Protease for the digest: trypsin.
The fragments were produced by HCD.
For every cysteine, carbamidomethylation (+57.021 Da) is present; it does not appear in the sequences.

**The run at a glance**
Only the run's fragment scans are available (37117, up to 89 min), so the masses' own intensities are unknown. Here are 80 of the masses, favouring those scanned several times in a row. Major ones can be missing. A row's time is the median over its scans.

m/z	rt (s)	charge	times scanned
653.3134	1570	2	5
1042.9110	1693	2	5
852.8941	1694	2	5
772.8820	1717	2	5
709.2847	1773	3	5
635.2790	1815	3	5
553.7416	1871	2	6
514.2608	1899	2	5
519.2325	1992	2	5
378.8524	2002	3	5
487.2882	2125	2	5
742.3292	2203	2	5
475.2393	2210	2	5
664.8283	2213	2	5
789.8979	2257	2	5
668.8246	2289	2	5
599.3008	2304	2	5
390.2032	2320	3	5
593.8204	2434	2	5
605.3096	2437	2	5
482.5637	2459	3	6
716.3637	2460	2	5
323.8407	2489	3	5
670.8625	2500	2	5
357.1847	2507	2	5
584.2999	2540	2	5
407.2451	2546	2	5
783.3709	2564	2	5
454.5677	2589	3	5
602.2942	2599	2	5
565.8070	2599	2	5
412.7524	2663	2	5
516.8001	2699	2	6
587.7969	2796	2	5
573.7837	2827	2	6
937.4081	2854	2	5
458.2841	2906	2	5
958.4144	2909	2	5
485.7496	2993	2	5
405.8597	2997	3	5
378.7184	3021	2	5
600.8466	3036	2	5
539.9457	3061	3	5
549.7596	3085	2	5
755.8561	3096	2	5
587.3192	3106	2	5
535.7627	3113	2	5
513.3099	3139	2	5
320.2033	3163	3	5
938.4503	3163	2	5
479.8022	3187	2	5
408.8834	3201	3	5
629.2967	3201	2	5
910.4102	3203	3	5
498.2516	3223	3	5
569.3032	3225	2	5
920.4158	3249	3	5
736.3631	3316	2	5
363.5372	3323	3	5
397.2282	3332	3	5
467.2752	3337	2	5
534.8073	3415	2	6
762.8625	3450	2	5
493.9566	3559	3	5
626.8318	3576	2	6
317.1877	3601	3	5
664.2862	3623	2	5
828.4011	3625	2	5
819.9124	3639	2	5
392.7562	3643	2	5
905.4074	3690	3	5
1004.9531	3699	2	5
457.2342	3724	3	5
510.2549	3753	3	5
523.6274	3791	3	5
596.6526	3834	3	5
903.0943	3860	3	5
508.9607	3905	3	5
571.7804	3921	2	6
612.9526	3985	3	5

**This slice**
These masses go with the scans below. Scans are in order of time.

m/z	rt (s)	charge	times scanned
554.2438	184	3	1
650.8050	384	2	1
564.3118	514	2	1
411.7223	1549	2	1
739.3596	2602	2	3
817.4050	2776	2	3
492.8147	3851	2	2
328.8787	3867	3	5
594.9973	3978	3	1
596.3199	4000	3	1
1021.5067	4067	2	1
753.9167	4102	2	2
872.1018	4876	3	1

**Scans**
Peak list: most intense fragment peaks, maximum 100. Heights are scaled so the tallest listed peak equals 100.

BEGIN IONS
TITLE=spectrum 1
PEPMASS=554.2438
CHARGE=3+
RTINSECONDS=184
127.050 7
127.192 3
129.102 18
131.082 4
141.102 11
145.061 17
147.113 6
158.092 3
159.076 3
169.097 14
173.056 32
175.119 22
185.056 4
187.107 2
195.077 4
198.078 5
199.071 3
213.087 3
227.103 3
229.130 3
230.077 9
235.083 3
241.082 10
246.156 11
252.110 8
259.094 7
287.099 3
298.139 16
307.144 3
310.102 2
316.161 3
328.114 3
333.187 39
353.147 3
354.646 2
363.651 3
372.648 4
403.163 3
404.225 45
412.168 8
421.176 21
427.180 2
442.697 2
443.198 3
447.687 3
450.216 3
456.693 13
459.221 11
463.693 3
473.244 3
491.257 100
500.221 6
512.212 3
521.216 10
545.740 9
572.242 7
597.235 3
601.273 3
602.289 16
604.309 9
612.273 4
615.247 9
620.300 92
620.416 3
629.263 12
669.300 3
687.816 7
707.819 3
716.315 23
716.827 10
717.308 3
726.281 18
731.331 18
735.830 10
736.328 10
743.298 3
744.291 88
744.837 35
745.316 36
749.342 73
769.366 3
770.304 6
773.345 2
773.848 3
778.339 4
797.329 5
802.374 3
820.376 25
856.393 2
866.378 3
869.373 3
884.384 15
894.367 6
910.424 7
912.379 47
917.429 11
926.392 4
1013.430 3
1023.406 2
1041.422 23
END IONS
Matches:
1. DGGGGRDEPAEESASAR 99%
Peak labels: 131.082 is int(SA-CO); 141.102 is int(PA-CO); 145.061 is a_2; 158.092 is y_1-NH3; 159.076 is int(SA); 169.097 is int(PA); 173.056 is b_2; 175.119 is y_1; 227.103 is int(EP); 229.130 is y_2-NH3; 230.077 is b_3; 241.082 is int(EE-H2O); 246.156 is y_2; 259.094 is int(EE); 287.099 is b_4; 298.139 is int(EPA); 316.161 is y_3-NH3; 333.187 is y_3; 372.648 is b_8^2+; 404.225 is y_4; 412.168 is b_9-H2O^2+; 421.176 is b_9^2+; 427.180 is int(EPAE); 447.687 is b_10-H2O^2+; 450.216 is y_9-H2O^2+; 456.693 is b_10^2+; 459.221 is y_9^2+; 473.244 is y_5-H2O; 491.257 is y_5; 500.221 is b_6; 512.212 is b_11-H2O^2+; 521.216 is b_11^2+; 597.235 is b_7-H2O; 602.289 is y_6-H2O; 615.247 is b_7; 620.300 is y_6; 687.816 is y_13^2+; 707.819 is y_14-NH3^2+; 726.281 is b_8-H2O; 731.331 is y_7-H2O; 735.830 is y_15-H2O^2+; 736.328 is y_15-NH3^2+; 744.291 is b_8; 744.837 is y_15^2+; 749.342 is y_7; 773.345 is y_16^2+; 773.848 is y_16^2+ 13C; 802.374 is y_8-H2O; 820.376 is y_8; 884.384 is a_10; 894.367 is b_10-H2O; 912.379 is b_10; 917.429 is y_9; 1013.430 is a_11; 1023.406 is b_11-H2O; 1041.422 is b_11

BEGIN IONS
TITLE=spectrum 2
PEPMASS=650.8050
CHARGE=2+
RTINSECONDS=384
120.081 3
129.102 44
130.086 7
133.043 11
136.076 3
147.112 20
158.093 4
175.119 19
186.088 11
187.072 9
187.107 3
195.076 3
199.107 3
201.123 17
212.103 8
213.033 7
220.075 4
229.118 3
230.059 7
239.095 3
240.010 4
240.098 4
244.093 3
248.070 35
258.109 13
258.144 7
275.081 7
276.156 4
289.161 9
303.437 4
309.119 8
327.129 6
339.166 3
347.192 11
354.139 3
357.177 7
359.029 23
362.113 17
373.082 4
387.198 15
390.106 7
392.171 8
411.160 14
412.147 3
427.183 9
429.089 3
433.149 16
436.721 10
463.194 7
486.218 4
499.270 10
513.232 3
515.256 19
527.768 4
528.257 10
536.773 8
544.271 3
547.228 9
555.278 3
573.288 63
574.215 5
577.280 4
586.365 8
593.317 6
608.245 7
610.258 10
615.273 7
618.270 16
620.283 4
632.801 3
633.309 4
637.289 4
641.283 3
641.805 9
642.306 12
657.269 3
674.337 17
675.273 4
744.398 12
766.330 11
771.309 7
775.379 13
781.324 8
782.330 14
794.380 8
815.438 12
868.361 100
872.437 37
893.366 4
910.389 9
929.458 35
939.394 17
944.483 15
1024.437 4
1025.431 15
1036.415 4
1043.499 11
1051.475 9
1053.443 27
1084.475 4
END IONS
Matches:
1. EGANGPTTPEAEK 99%
Peak labels: 129.102 is y_1-H2O; 130.086 is y_1-NH3; 147.112 is y_1; 187.072 is b_2; 240.098 is b_3-H2O; 258.109 is b_3; 258.144 is y_2-H2O; 276.156 is y_2; 347.192 is y_3; 354.139 is b_4-H2O; 357.177 is int(GPTT); 411.160 is b_5-H2O; 412.147 is b_5-NH3; 427.183 is int(PEAE); 436.721 is y_8^2+; 555.278 is y_5-H2O; 573.288 is y_5; 577.280 is y_12-H2O^2+; 641.805 is precursor-H2O^2+; 642.306 is precursor-H2O^2+ 13C; 674.337 is y_6; 775.379 is y_7; 872.437 is y_8; 929.458 is y_9; 1043.499 is y_10

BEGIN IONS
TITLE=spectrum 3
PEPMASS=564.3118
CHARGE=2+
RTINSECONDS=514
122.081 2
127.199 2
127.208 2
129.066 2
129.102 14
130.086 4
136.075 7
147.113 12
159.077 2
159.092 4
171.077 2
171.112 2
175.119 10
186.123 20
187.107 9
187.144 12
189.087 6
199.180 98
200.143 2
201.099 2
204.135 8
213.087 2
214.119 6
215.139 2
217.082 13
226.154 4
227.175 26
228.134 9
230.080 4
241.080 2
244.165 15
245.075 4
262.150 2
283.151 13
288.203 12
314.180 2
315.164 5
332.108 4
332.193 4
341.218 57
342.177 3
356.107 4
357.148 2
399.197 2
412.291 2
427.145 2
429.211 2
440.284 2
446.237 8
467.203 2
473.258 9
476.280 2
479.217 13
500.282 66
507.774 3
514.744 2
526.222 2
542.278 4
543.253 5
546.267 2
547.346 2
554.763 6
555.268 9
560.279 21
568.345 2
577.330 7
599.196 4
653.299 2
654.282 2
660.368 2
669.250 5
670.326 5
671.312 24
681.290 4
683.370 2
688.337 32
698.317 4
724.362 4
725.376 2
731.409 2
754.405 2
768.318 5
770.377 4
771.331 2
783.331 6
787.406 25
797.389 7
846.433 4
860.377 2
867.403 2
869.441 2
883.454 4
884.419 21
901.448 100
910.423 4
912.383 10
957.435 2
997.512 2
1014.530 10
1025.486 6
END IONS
Matches:
1. IINVQNNQGK 99%
Peak labels: 129.102 is y_1-H2O; 130.086 is y_1-NH3; 147.113 is y_1; 186.123 is y_2-H2O; 187.107 is y_2-NH3; 199.180 is a_2; 204.135 is y_2; 214.119 is int(NV); 227.175 is b_2; 228.134 is int(IN); 314.180 is y_3-H2O; 315.164 is y_3-NH3; 332.193 is y_3; 341.218 is b_3; 342.177 is int(NVQ); 412.291 is a_4; 429.211 is y_4-NH3; 440.284 is b_4; 446.237 is y_4; 507.774 is y_9^2+; 543.253 is y_5-NH3; 560.279 is y_5; 568.345 is b_5; 671.312 is y_6-NH3; 688.337 is y_6; 770.377 is y_7-NH3; 787.406 is y_7; 884.419 is y_8-NH3; 901.448 is y_8; 997.512 is y_9-NH3; 1014.530 is y_9

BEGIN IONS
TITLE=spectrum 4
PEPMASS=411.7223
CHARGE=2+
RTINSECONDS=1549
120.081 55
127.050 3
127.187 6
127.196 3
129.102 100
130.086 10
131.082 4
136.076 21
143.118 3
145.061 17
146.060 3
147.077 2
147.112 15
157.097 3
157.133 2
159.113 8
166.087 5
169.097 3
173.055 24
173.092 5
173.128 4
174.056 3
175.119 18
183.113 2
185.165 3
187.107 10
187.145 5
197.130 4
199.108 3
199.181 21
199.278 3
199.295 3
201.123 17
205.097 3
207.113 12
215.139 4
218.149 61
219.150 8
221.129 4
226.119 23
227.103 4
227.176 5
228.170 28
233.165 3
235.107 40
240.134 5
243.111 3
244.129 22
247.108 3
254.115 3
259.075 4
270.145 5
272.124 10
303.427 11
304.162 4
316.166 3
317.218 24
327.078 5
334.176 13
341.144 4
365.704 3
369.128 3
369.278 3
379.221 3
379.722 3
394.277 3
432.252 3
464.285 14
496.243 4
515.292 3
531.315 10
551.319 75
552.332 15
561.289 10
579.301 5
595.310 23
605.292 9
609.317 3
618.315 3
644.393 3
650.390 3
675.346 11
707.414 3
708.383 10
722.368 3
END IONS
Matches:
1. DGVSFVKA 99%
Peak labels: 120.081 is F immonium; 145.061 is a_2; 173.055 is b_2; 201.123 is y_2-NH3; 218.149 is y_2; 219.150 is y_2 13C; 244.129 is a_3; 254.115 is b_3-H2O; 272.124 is b_3; 316.166 is int(VSF-H2O); 317.218 is y_3; 334.176 is int(VSF); 341.144 is b_4-H2O; 464.285 is y_4; 551.319 is y_5; 605.292 is b_6; 650.390 is y_6; 707.414 is y_7

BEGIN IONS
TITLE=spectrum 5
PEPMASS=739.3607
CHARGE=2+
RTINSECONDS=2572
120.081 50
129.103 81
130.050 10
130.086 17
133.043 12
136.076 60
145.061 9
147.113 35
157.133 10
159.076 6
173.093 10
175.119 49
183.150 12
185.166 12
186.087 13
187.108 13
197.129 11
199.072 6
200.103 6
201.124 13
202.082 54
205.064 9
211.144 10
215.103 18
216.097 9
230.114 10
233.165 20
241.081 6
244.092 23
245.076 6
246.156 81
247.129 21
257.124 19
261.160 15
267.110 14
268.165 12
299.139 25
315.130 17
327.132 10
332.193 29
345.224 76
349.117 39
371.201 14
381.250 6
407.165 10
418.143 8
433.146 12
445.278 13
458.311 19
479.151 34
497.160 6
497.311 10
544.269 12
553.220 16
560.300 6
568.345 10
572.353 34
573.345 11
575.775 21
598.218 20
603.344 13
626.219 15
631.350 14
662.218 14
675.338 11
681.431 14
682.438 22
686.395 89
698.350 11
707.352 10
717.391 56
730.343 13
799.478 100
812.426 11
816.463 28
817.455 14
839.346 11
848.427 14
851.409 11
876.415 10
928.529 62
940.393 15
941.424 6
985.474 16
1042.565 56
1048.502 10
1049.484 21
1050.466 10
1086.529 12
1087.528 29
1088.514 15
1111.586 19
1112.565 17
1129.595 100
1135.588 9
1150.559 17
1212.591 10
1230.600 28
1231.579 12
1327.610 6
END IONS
Matches:
1. SGGM[Oxidation]SNELNNIVAR 99%
Peak labels: 145.061 is b_2; 175.119 is y_1; 202.082 is b_3; 246.156 is y_2; 345.224 is y_3; 349.117 is b_4; 418.143 is b_5-H2O; 458.311 is y_4; 572.353 is y_5; 686.395 is y_6; 799.478 is y_7; 928.529 is y_8; 1042.565 is y_9; 1111.586 is y_10-H2O; 1112.565 is y_10-NH3; 1129.595 is y_10

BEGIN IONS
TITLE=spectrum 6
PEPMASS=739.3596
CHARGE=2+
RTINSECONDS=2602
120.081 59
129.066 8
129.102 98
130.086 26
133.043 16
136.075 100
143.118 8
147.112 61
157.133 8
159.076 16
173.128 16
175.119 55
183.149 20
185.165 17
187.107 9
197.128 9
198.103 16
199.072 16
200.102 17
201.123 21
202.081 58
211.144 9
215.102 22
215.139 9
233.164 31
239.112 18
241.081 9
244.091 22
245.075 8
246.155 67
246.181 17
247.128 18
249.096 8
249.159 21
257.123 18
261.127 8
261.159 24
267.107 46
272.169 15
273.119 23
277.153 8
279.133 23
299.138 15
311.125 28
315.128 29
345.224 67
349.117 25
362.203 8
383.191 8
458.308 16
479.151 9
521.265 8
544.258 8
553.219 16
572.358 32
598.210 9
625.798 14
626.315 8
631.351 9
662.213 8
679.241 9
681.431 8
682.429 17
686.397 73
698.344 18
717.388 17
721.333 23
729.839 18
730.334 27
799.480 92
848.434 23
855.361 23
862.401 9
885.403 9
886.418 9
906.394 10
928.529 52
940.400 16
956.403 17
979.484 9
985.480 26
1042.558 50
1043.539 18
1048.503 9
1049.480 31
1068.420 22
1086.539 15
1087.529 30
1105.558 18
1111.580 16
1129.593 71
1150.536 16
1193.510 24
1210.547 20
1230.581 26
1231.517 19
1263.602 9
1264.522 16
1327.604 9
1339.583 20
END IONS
Same precursor as scan 5 and at about the same time. Shared peaks include scan 5's y_3, y_4, y_5, y_6, y_7, y_8, y_9 and y_10.
Matches:
1. SGGM[Oxidation]SNELNNIVAR 99%
Peak labels: 175.119 is y_1; 202.081 is b_3; 246.155 is y_2; 345.224 is y_3; 349.117 is b_4; 458.308 is y_4; 572.358 is y_5; 662.213 is b_7-NH3; 679.241 is b_7; 686.397 is y_6; 799.480 is y_7; 928.529 is y_8; 956.403 is b_10-CH4SO; 1042.558 is y_9; 1111.580 is y_10-H2O; 1129.593 is y_10

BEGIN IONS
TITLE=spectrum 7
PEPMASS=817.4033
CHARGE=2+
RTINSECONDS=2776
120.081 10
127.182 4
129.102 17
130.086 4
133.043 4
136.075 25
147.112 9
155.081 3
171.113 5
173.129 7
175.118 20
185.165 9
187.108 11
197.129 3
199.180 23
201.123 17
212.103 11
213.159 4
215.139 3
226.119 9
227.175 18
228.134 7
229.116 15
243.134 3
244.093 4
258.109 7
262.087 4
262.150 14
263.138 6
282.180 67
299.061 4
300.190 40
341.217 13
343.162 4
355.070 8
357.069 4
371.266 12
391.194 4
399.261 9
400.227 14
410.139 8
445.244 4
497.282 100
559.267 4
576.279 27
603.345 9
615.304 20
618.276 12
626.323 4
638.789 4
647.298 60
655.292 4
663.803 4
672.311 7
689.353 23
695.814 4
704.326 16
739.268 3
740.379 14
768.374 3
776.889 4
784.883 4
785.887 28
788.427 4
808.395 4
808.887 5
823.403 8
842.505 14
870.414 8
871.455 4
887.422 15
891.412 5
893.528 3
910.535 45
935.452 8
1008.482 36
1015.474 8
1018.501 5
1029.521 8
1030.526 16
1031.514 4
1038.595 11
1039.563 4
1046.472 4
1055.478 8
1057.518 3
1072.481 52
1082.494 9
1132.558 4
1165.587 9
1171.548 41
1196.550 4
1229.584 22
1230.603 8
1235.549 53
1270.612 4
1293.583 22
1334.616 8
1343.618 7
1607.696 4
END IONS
Matches:
1. LINPNM[Oxidation]M[Oxidation]VLGQESR 99%
Peak labels: 175.118 is y_1; 199.180 is a_2; 227.175 is b_2; 262.150 is y_2; 341.217 is b_3; 391.194 is y_3; 576.279 is y_5; 615.304 is y_11-CH4SO^2+; 638.789 is y_11-NH3^2+; 647.298 is y_11^2+; 689.353 is y_6; 695.814 is y_12-NH3^2+; 704.326 is y_12^2+; 788.427 is y_7; 808.395 is precursor-H2O^2+; 808.887 is precursor-NH3^2+; 935.452 is y_8; 1018.501 is y_9-CH4SO; 1082.494 is y_9; 1196.550 is y_10; 1229.584 is y_11-CH4SO; 1293.583 is y_11

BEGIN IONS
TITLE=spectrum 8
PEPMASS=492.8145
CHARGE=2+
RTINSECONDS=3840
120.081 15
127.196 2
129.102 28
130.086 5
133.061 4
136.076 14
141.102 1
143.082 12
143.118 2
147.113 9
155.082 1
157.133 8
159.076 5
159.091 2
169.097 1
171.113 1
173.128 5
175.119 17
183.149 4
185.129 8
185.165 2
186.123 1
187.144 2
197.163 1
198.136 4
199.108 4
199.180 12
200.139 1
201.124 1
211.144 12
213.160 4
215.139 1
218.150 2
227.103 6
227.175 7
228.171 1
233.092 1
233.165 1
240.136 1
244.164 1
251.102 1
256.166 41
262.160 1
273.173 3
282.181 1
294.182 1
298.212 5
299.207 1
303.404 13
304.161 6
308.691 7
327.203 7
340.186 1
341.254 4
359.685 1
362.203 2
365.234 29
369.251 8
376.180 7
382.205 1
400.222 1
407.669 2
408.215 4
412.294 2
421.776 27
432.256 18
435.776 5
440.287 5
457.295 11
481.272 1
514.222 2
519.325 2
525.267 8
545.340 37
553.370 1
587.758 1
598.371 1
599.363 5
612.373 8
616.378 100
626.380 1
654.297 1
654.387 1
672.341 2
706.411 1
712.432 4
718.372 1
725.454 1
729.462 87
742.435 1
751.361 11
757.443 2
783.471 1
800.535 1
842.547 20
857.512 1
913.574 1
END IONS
Matches:
1. AAILALKER 99%
Peak labels: 143.082 is b_2; 157.133 is int(AI-CO); 175.119 is y_1; 185.129 is int(AI); 199.180 is int(IL-CO); 227.175 is int(IL); 228.171 is a_3; 256.166 is b_3; 273.173 is y_4^2+; 298.212 is int(AIL); 304.161 is y_2; 308.691 is y_5^2+; 341.254 is a_4; 365.234 is y_6^2+; 369.251 is b_4; 412.294 is a_5; 421.776 is y_7^2+; 432.256 is y_3; 440.287 is b_5; 457.295 is y_8^2+; 545.340 is y_4; 553.370 is b_6; 598.371 is y_5-H2O; 616.378 is y_5; 712.432 is y_6-NH3; 729.462 is y_6; 842.547 is y_7; 913.574 is y_8

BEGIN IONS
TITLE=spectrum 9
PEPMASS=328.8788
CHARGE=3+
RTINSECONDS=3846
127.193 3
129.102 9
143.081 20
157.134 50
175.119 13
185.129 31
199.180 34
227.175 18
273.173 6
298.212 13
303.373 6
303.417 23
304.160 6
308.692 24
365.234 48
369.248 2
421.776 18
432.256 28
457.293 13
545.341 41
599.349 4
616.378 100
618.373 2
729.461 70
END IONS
The same neutral mass as scan 8, in a different charge state and at about the same time. Shared peaks include that scan's y_4, y_4^2+, y_5, y_5^2+, y_6, y_6^2+, y_7^2+ and y_8^2+.
Matches:
1. AAILALKER 99%
Peak labels: 143.081 is b_2; 157.134 is int(AI-CO); 175.119 is y_1; 185.129 is int(AI); 199.180 is int(IL-CO); 227.175 is int(IL); 273.173 is y_4^2+; 298.212 is int(AIL); 304.160 is y_2; 308.692 is y_5^2+; 365.234 is y_6^2+; 369.248 is b_4; 421.776 is y_7^2+; 432.256 is y_3; 457.293 is y_8^2+; 545.341 is y_4; 599.349 is y_5-NH3; 616.378 is y_5; 729.461 is y_6

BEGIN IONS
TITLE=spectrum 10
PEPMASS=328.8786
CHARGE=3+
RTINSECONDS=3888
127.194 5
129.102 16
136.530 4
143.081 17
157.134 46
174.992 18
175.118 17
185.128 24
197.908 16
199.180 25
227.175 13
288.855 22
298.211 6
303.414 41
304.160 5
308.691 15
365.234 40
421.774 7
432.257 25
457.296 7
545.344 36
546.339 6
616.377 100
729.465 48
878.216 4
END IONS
The same neutral mass as scan 8, in a different charge state. Recurring here: that scan's y_3, y_4, y_5, y_5^2+, y_6, y_6^2+, y_7^2+ and y_8^2+.
Matches:
1. AAILALKER 99%
Peak labels: 143.081 is b_2; 157.134 is int(AI-CO); 175.118 is y_1; 185.128 is int(AI); 199.180 is int(IL-CO); 227.175 is int(IL); 298.211 is int(AIL); 304.160 is y_2; 308.691 is y_5^2+; 365.234 is y_6^2+; 421.774 is y_7^2+; 432.257 is y_3; 457.296 is y_8^2+; 545.344 is y_4; 616.377 is y_5; 729.465 is y_6

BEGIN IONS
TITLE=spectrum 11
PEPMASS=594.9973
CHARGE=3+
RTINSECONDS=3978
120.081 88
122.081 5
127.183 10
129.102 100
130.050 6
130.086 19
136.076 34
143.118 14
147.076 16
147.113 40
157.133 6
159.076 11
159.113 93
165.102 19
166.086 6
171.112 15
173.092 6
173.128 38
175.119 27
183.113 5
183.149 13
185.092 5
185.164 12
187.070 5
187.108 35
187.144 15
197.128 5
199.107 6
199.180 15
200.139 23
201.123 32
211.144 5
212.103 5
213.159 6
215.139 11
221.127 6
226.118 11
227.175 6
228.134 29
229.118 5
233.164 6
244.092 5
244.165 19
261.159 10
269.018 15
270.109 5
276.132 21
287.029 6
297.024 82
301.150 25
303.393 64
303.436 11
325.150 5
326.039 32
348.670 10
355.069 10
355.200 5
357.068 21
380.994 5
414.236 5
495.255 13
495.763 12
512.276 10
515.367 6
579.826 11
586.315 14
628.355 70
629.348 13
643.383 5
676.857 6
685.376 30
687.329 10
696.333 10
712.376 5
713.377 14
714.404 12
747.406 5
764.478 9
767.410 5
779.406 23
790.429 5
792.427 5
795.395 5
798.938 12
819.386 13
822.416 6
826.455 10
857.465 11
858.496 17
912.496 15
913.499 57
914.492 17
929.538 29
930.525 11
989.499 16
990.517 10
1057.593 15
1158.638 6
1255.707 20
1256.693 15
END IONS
Matches:
1. SVNLNPTQAEVDKVLR 99%
Peak labels: 159.113 is a_2; 175.119 is y_1; 187.108 is b_2; 301.150 is b_3; 414.236 is b_4; 515.367 is y_4; 579.826 is y_10^2+; 628.355 is y_11^2+; 676.857 is y_12-NH3^2+; 685.376 is y_12^2+; 790.429 is y_14-NH3^2+; 798.938 is y_14^2+; 858.496 is y_7; 929.538 is y_8; 1057.593 is y_9; 1158.638 is y_10; 1255.707 is y_11

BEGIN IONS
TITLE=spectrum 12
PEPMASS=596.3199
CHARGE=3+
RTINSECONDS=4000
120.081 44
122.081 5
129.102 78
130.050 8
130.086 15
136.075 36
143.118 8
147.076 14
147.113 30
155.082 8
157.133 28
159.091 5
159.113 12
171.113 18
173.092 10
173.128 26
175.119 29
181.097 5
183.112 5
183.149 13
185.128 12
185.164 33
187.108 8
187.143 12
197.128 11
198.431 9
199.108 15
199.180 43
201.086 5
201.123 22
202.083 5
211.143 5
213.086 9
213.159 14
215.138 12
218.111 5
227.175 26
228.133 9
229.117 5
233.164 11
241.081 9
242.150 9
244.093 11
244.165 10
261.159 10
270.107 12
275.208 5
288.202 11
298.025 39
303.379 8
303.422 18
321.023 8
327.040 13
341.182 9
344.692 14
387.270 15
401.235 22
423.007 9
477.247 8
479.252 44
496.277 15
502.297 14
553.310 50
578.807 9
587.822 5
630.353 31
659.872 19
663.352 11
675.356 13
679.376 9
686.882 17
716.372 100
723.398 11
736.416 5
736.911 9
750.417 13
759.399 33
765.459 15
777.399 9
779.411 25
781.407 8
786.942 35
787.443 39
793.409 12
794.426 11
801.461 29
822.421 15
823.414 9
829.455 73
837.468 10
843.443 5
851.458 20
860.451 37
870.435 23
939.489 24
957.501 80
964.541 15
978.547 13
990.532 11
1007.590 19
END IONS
Matches:
1. LARPDYLPTEQDVLR via the M+1 peak 90%
Peak labels: 136.075 is Y immonium; 157.133 is a_2; 175.119 is y_1; 185.128 is b_2; 288.202 is y_2; 387.270 is y_3; 479.252 is y_8^2+; 502.297 is y_4; 553.310 is b_5; 578.807 is b_10^2+; 630.353 is y_5; 716.372 is b_6; 759.399 is y_6; 801.461 is a_7; 829.455 is b_7; 860.451 is y_7; 939.489 is y_8-H2O; 957.501 is y_8

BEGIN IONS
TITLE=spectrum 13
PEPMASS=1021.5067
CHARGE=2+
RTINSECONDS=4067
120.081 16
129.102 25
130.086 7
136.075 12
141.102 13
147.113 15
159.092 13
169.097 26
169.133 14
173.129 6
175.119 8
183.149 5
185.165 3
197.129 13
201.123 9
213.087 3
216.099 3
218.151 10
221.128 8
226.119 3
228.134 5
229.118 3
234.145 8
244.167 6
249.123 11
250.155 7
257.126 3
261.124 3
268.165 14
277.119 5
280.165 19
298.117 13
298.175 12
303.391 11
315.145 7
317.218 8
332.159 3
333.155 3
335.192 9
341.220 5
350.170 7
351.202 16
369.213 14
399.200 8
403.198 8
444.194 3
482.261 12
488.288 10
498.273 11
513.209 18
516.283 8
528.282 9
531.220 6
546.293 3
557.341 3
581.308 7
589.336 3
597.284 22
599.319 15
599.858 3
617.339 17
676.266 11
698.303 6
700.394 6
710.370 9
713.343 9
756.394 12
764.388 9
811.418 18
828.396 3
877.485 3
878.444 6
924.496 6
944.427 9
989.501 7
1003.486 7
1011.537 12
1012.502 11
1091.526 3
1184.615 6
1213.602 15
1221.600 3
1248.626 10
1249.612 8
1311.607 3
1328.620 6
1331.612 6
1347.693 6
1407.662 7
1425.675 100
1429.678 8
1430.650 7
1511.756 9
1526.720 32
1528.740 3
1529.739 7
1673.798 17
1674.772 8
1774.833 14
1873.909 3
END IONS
Matches:
1. APVTFTPDSDSITIDFTSK 99%
Peak labels: 120.081 is F immonium; 129.102 is y_1-H2O; 130.086 is y_1-NH3; 141.102 is a_2; 147.113 is y_1; 169.097 is b_2; 169.133 is int(PV-CO); 173.129 is int(VT-CO); 197.129 is int(PV); 201.123 is int(VT); 213.087 is int(PD); 221.128 is int(TF-CO); 229.118 is int(ID); 234.145 is y_2; 249.123 is int(TF); 250.155 is b_3-H2O; 268.165 is b_3; 280.165 is int(PVT-H2O); 298.175 is int(PVT); 332.159 is int(TFT-H2O); 335.192 is y_3; 341.220 is a_4; 350.170 is int(TFT); 351.202 is b_4-H2O; 369.213 is b_4; 482.261 is y_4; 488.288 is a_5; 498.273 is b_5-H2O; 516.283 is b_5; 546.293 is int(PVTFT); 597.284 is y_5; 599.319 is b_6-H2O; 710.370 is y_6; 713.343 is y_13^2+; 811.418 is y_7; 828.396 is y_15-H2O^2+; 924.496 is y_8; 1011.537 is y_9; 1012.502 is precursor-H2O^2+; 1213.602 is y_11; 1311.607 is y_12-NH3; 1328.620 is y_12; 1407.662 is y_13-H2O; 1425.675 is y_13; 1526.720 is y_14; 1673.798 is y_15; 1774.833 is y_16; 1873.909 is y_17

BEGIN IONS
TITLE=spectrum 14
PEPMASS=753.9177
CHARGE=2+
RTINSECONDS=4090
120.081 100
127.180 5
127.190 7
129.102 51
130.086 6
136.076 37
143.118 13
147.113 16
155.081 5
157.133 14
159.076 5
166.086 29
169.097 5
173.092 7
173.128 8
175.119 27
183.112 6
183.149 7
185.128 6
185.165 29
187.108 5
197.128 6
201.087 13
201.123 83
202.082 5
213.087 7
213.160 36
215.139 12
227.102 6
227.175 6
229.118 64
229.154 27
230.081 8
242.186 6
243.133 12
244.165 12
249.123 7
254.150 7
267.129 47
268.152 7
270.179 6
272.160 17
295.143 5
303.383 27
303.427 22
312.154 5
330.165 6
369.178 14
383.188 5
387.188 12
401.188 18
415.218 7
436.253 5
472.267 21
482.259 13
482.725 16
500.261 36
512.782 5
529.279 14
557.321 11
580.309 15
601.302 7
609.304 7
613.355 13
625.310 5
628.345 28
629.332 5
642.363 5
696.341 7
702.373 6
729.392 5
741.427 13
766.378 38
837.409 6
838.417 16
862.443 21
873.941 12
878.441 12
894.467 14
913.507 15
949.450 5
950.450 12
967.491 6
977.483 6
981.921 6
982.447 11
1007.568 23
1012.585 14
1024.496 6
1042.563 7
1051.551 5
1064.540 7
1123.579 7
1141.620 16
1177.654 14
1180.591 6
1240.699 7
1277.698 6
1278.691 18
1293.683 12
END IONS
Matches:
1. VETGILKPGM[Oxidation]VVTF 75%
2. VETGILKP[Oxidation]GMVVTF 25%
Too few site-determining ions to place the modification firmly.
Peak labels for the leading candidate: 120.081 is F immonium; 166.086 is y_1; 201.123 is a_2; 229.118 is b_2; 249.123 is y_2-H2O; 254.150 is int(TGI-H2O); 267.129 is y_2; 272.160 is int(TGI); 312.154 is b_3-H2O; 330.165 is b_3; 369.178 is b_4-H2O; 387.188 is b_4; 401.188 is int(PGM[Oxidation]V); 482.259 is b_5-H2O; 512.782 is b_10-H2O^2+; 601.302 is int(PGM[Oxidation]VVT); 613.355 is b_6; 766.378 is y_7; 894.467 is y_8; 1007.568 is y_9; 1042.563 is b_10; 1141.620 is b_11; 1177.654 is y_11; 1240.699 is b_12; 1278.691 is y_12

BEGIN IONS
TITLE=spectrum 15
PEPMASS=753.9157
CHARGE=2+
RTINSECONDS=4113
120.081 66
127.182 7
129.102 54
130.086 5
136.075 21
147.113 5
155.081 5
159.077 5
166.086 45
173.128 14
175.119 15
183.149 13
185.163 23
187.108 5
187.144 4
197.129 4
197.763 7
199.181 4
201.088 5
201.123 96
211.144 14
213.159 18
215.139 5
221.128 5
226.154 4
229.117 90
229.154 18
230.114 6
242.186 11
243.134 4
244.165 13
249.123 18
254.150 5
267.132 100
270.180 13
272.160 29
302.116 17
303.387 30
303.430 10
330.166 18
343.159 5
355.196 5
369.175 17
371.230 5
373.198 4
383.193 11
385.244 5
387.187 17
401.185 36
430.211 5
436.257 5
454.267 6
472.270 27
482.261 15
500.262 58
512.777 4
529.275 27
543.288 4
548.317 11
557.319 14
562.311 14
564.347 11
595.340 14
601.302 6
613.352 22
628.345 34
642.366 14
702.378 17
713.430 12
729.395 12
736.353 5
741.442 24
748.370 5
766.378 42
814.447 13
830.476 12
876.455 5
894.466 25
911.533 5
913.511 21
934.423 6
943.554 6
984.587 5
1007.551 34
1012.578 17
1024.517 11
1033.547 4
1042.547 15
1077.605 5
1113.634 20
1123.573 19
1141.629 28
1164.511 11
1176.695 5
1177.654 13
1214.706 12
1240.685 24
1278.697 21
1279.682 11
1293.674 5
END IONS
Matches:
1. VETGILKPGM[Oxidation]VVTF 70%
2. VETGILKP[Oxidation]GMVVTF 30%
Too few site-determining ions to place the modification firmly.
Peak labels for the leading candidate: 120.081 is F immonium; 155.081 is int(PG); 159.077 is int(TG); 166.086 is y_1; 201.123 is a_2; 226.154 is int(KP); 229.117 is b_2; 242.186 is int(LK); 249.123 is y_2-H2O; 254.150 is int(TGI-H2O); 267.132 is y_2; 272.160 is int(TGI); 302.116 is int(PGM[Oxidation]); 330.166 is b_3; 369.175 is b_4-H2O; 371.230 is b_7^2+; 385.244 is int(TGIL); 387.187 is b_4; 401.185 is int(PGM[Oxidation]V); 430.211 is int(KPGM[Oxidation]); 482.261 is b_5-H2O; 500.262 is b_5; 512.777 is b_10-H2O^2+; 562.311 is b_11-H2O^2+; 595.340 is b_6-H2O; 601.302 is int(PGM[Oxidation]VVT); 613.352 is b_6; 702.378 is y_7-CH4SO; 741.442 is b_7; 748.370 is y_7-H2O; 766.378 is y_7; 830.476 is y_8-CH4SO; 876.455 is y_8-H2O; 894.466 is y_8; 943.554 is y_9-CH4SO; 1007.551 is y_9; 1042.547 is b_10; 1113.634 is a_11; 1141.629 is b_11; 1176.695 is b_12-CH4SO; 1177.654 is y_11; 1214.706 is y_12-CH4SO; 1240.685 is b_12; 1278.697 is y_12

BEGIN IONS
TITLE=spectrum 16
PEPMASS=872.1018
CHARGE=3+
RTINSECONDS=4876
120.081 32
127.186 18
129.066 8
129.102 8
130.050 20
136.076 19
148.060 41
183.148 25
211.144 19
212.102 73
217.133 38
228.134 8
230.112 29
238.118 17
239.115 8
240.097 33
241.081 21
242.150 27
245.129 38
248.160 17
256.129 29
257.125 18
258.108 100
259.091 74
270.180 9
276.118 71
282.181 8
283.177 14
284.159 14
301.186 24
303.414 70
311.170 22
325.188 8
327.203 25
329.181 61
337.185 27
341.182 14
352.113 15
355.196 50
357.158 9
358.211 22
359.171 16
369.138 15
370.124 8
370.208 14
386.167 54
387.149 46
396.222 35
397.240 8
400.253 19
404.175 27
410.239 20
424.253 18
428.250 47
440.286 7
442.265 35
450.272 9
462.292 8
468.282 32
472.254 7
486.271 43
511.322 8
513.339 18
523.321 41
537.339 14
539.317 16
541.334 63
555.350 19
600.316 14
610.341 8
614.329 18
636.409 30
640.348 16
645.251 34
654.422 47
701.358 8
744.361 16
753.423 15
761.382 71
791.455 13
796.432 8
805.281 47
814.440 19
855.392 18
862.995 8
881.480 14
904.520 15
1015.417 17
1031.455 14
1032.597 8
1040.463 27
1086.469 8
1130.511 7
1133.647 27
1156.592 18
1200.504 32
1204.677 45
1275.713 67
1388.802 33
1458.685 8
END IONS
Matches:
1. GTAVVLICPVDGM[Oxidation]EPIANPFLQQE 90%
Peak labels: 120.081 is F immonium; 130.050 is y_1-H2O; 148.060 is y_1; 183.148 is int(PI-CO); 211.144 is int(PI); 212.102 is b_3-H2O; 217.133 is int(PF-CO); 230.112 is b_3; 242.150 is int(LQ); 245.129 is int(PF); 257.125 is int(QQ); 258.108 is y_2-H2O; 259.091 is y_2-NH3; 270.180 is int(AVV); 276.118 is y_2; 282.181 is int(PIA); 301.186 is a_4; 311.170 is b_4-H2O; 329.181 is b_4; 357.158 is int(CPV); 358.211 is int(PFL); 359.171 is int(NPF); 370.208 is int(LQQ); 386.167 is y_3-H2O; 387.149 is y_3-NH3; 396.222 is int(PIAN); 400.253 is a_5; 404.175 is y_3; 410.239 is b_5-H2O; 428.250 is b_5; 472.254 is int(NPFL); 486.271 is int(VLIC); 513.339 is a_6; 523.321 is b_6-H2O; 541.334 is b_6; 614.329 is int(PFLQQ); 636.409 is b_7-H2O; 640.348 is int(PIANPF); 645.251 is int(PVDGM[Oxidation]E); 654.422 is b_7; 744.361 is y_6-NH3; 761.382 is y_6; 796.432 is b_8-H2O; 814.440 is b_8; 1156.592 is y_10; 1458.685 is b_14

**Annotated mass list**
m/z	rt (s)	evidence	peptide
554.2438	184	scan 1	DGGGGRDEPAEESASAR
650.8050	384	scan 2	EGANGPTTPEAEK
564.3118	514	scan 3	IINVQNNQGK
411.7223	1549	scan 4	DGVSFVKA
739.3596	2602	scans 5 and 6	SGGM[Oxidation]SNELNNIVAR
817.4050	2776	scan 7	LINPNM[Oxidation]M[Oxidation]VLGQESR
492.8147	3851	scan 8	AAILALKER
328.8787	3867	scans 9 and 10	AAILALKER
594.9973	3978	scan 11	SVNLNPTQAEVDKVLR
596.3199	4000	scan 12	LARPDYLPTEQDVLR via the M+1 peak
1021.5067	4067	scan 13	APVTFTPDSDSITIDFTSK
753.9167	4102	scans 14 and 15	VETGILKPGM[Oxidation]VVTF (site uncertain)
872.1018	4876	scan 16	GTAVVLICPVDGM[Oxidation]EPIANPFLQQE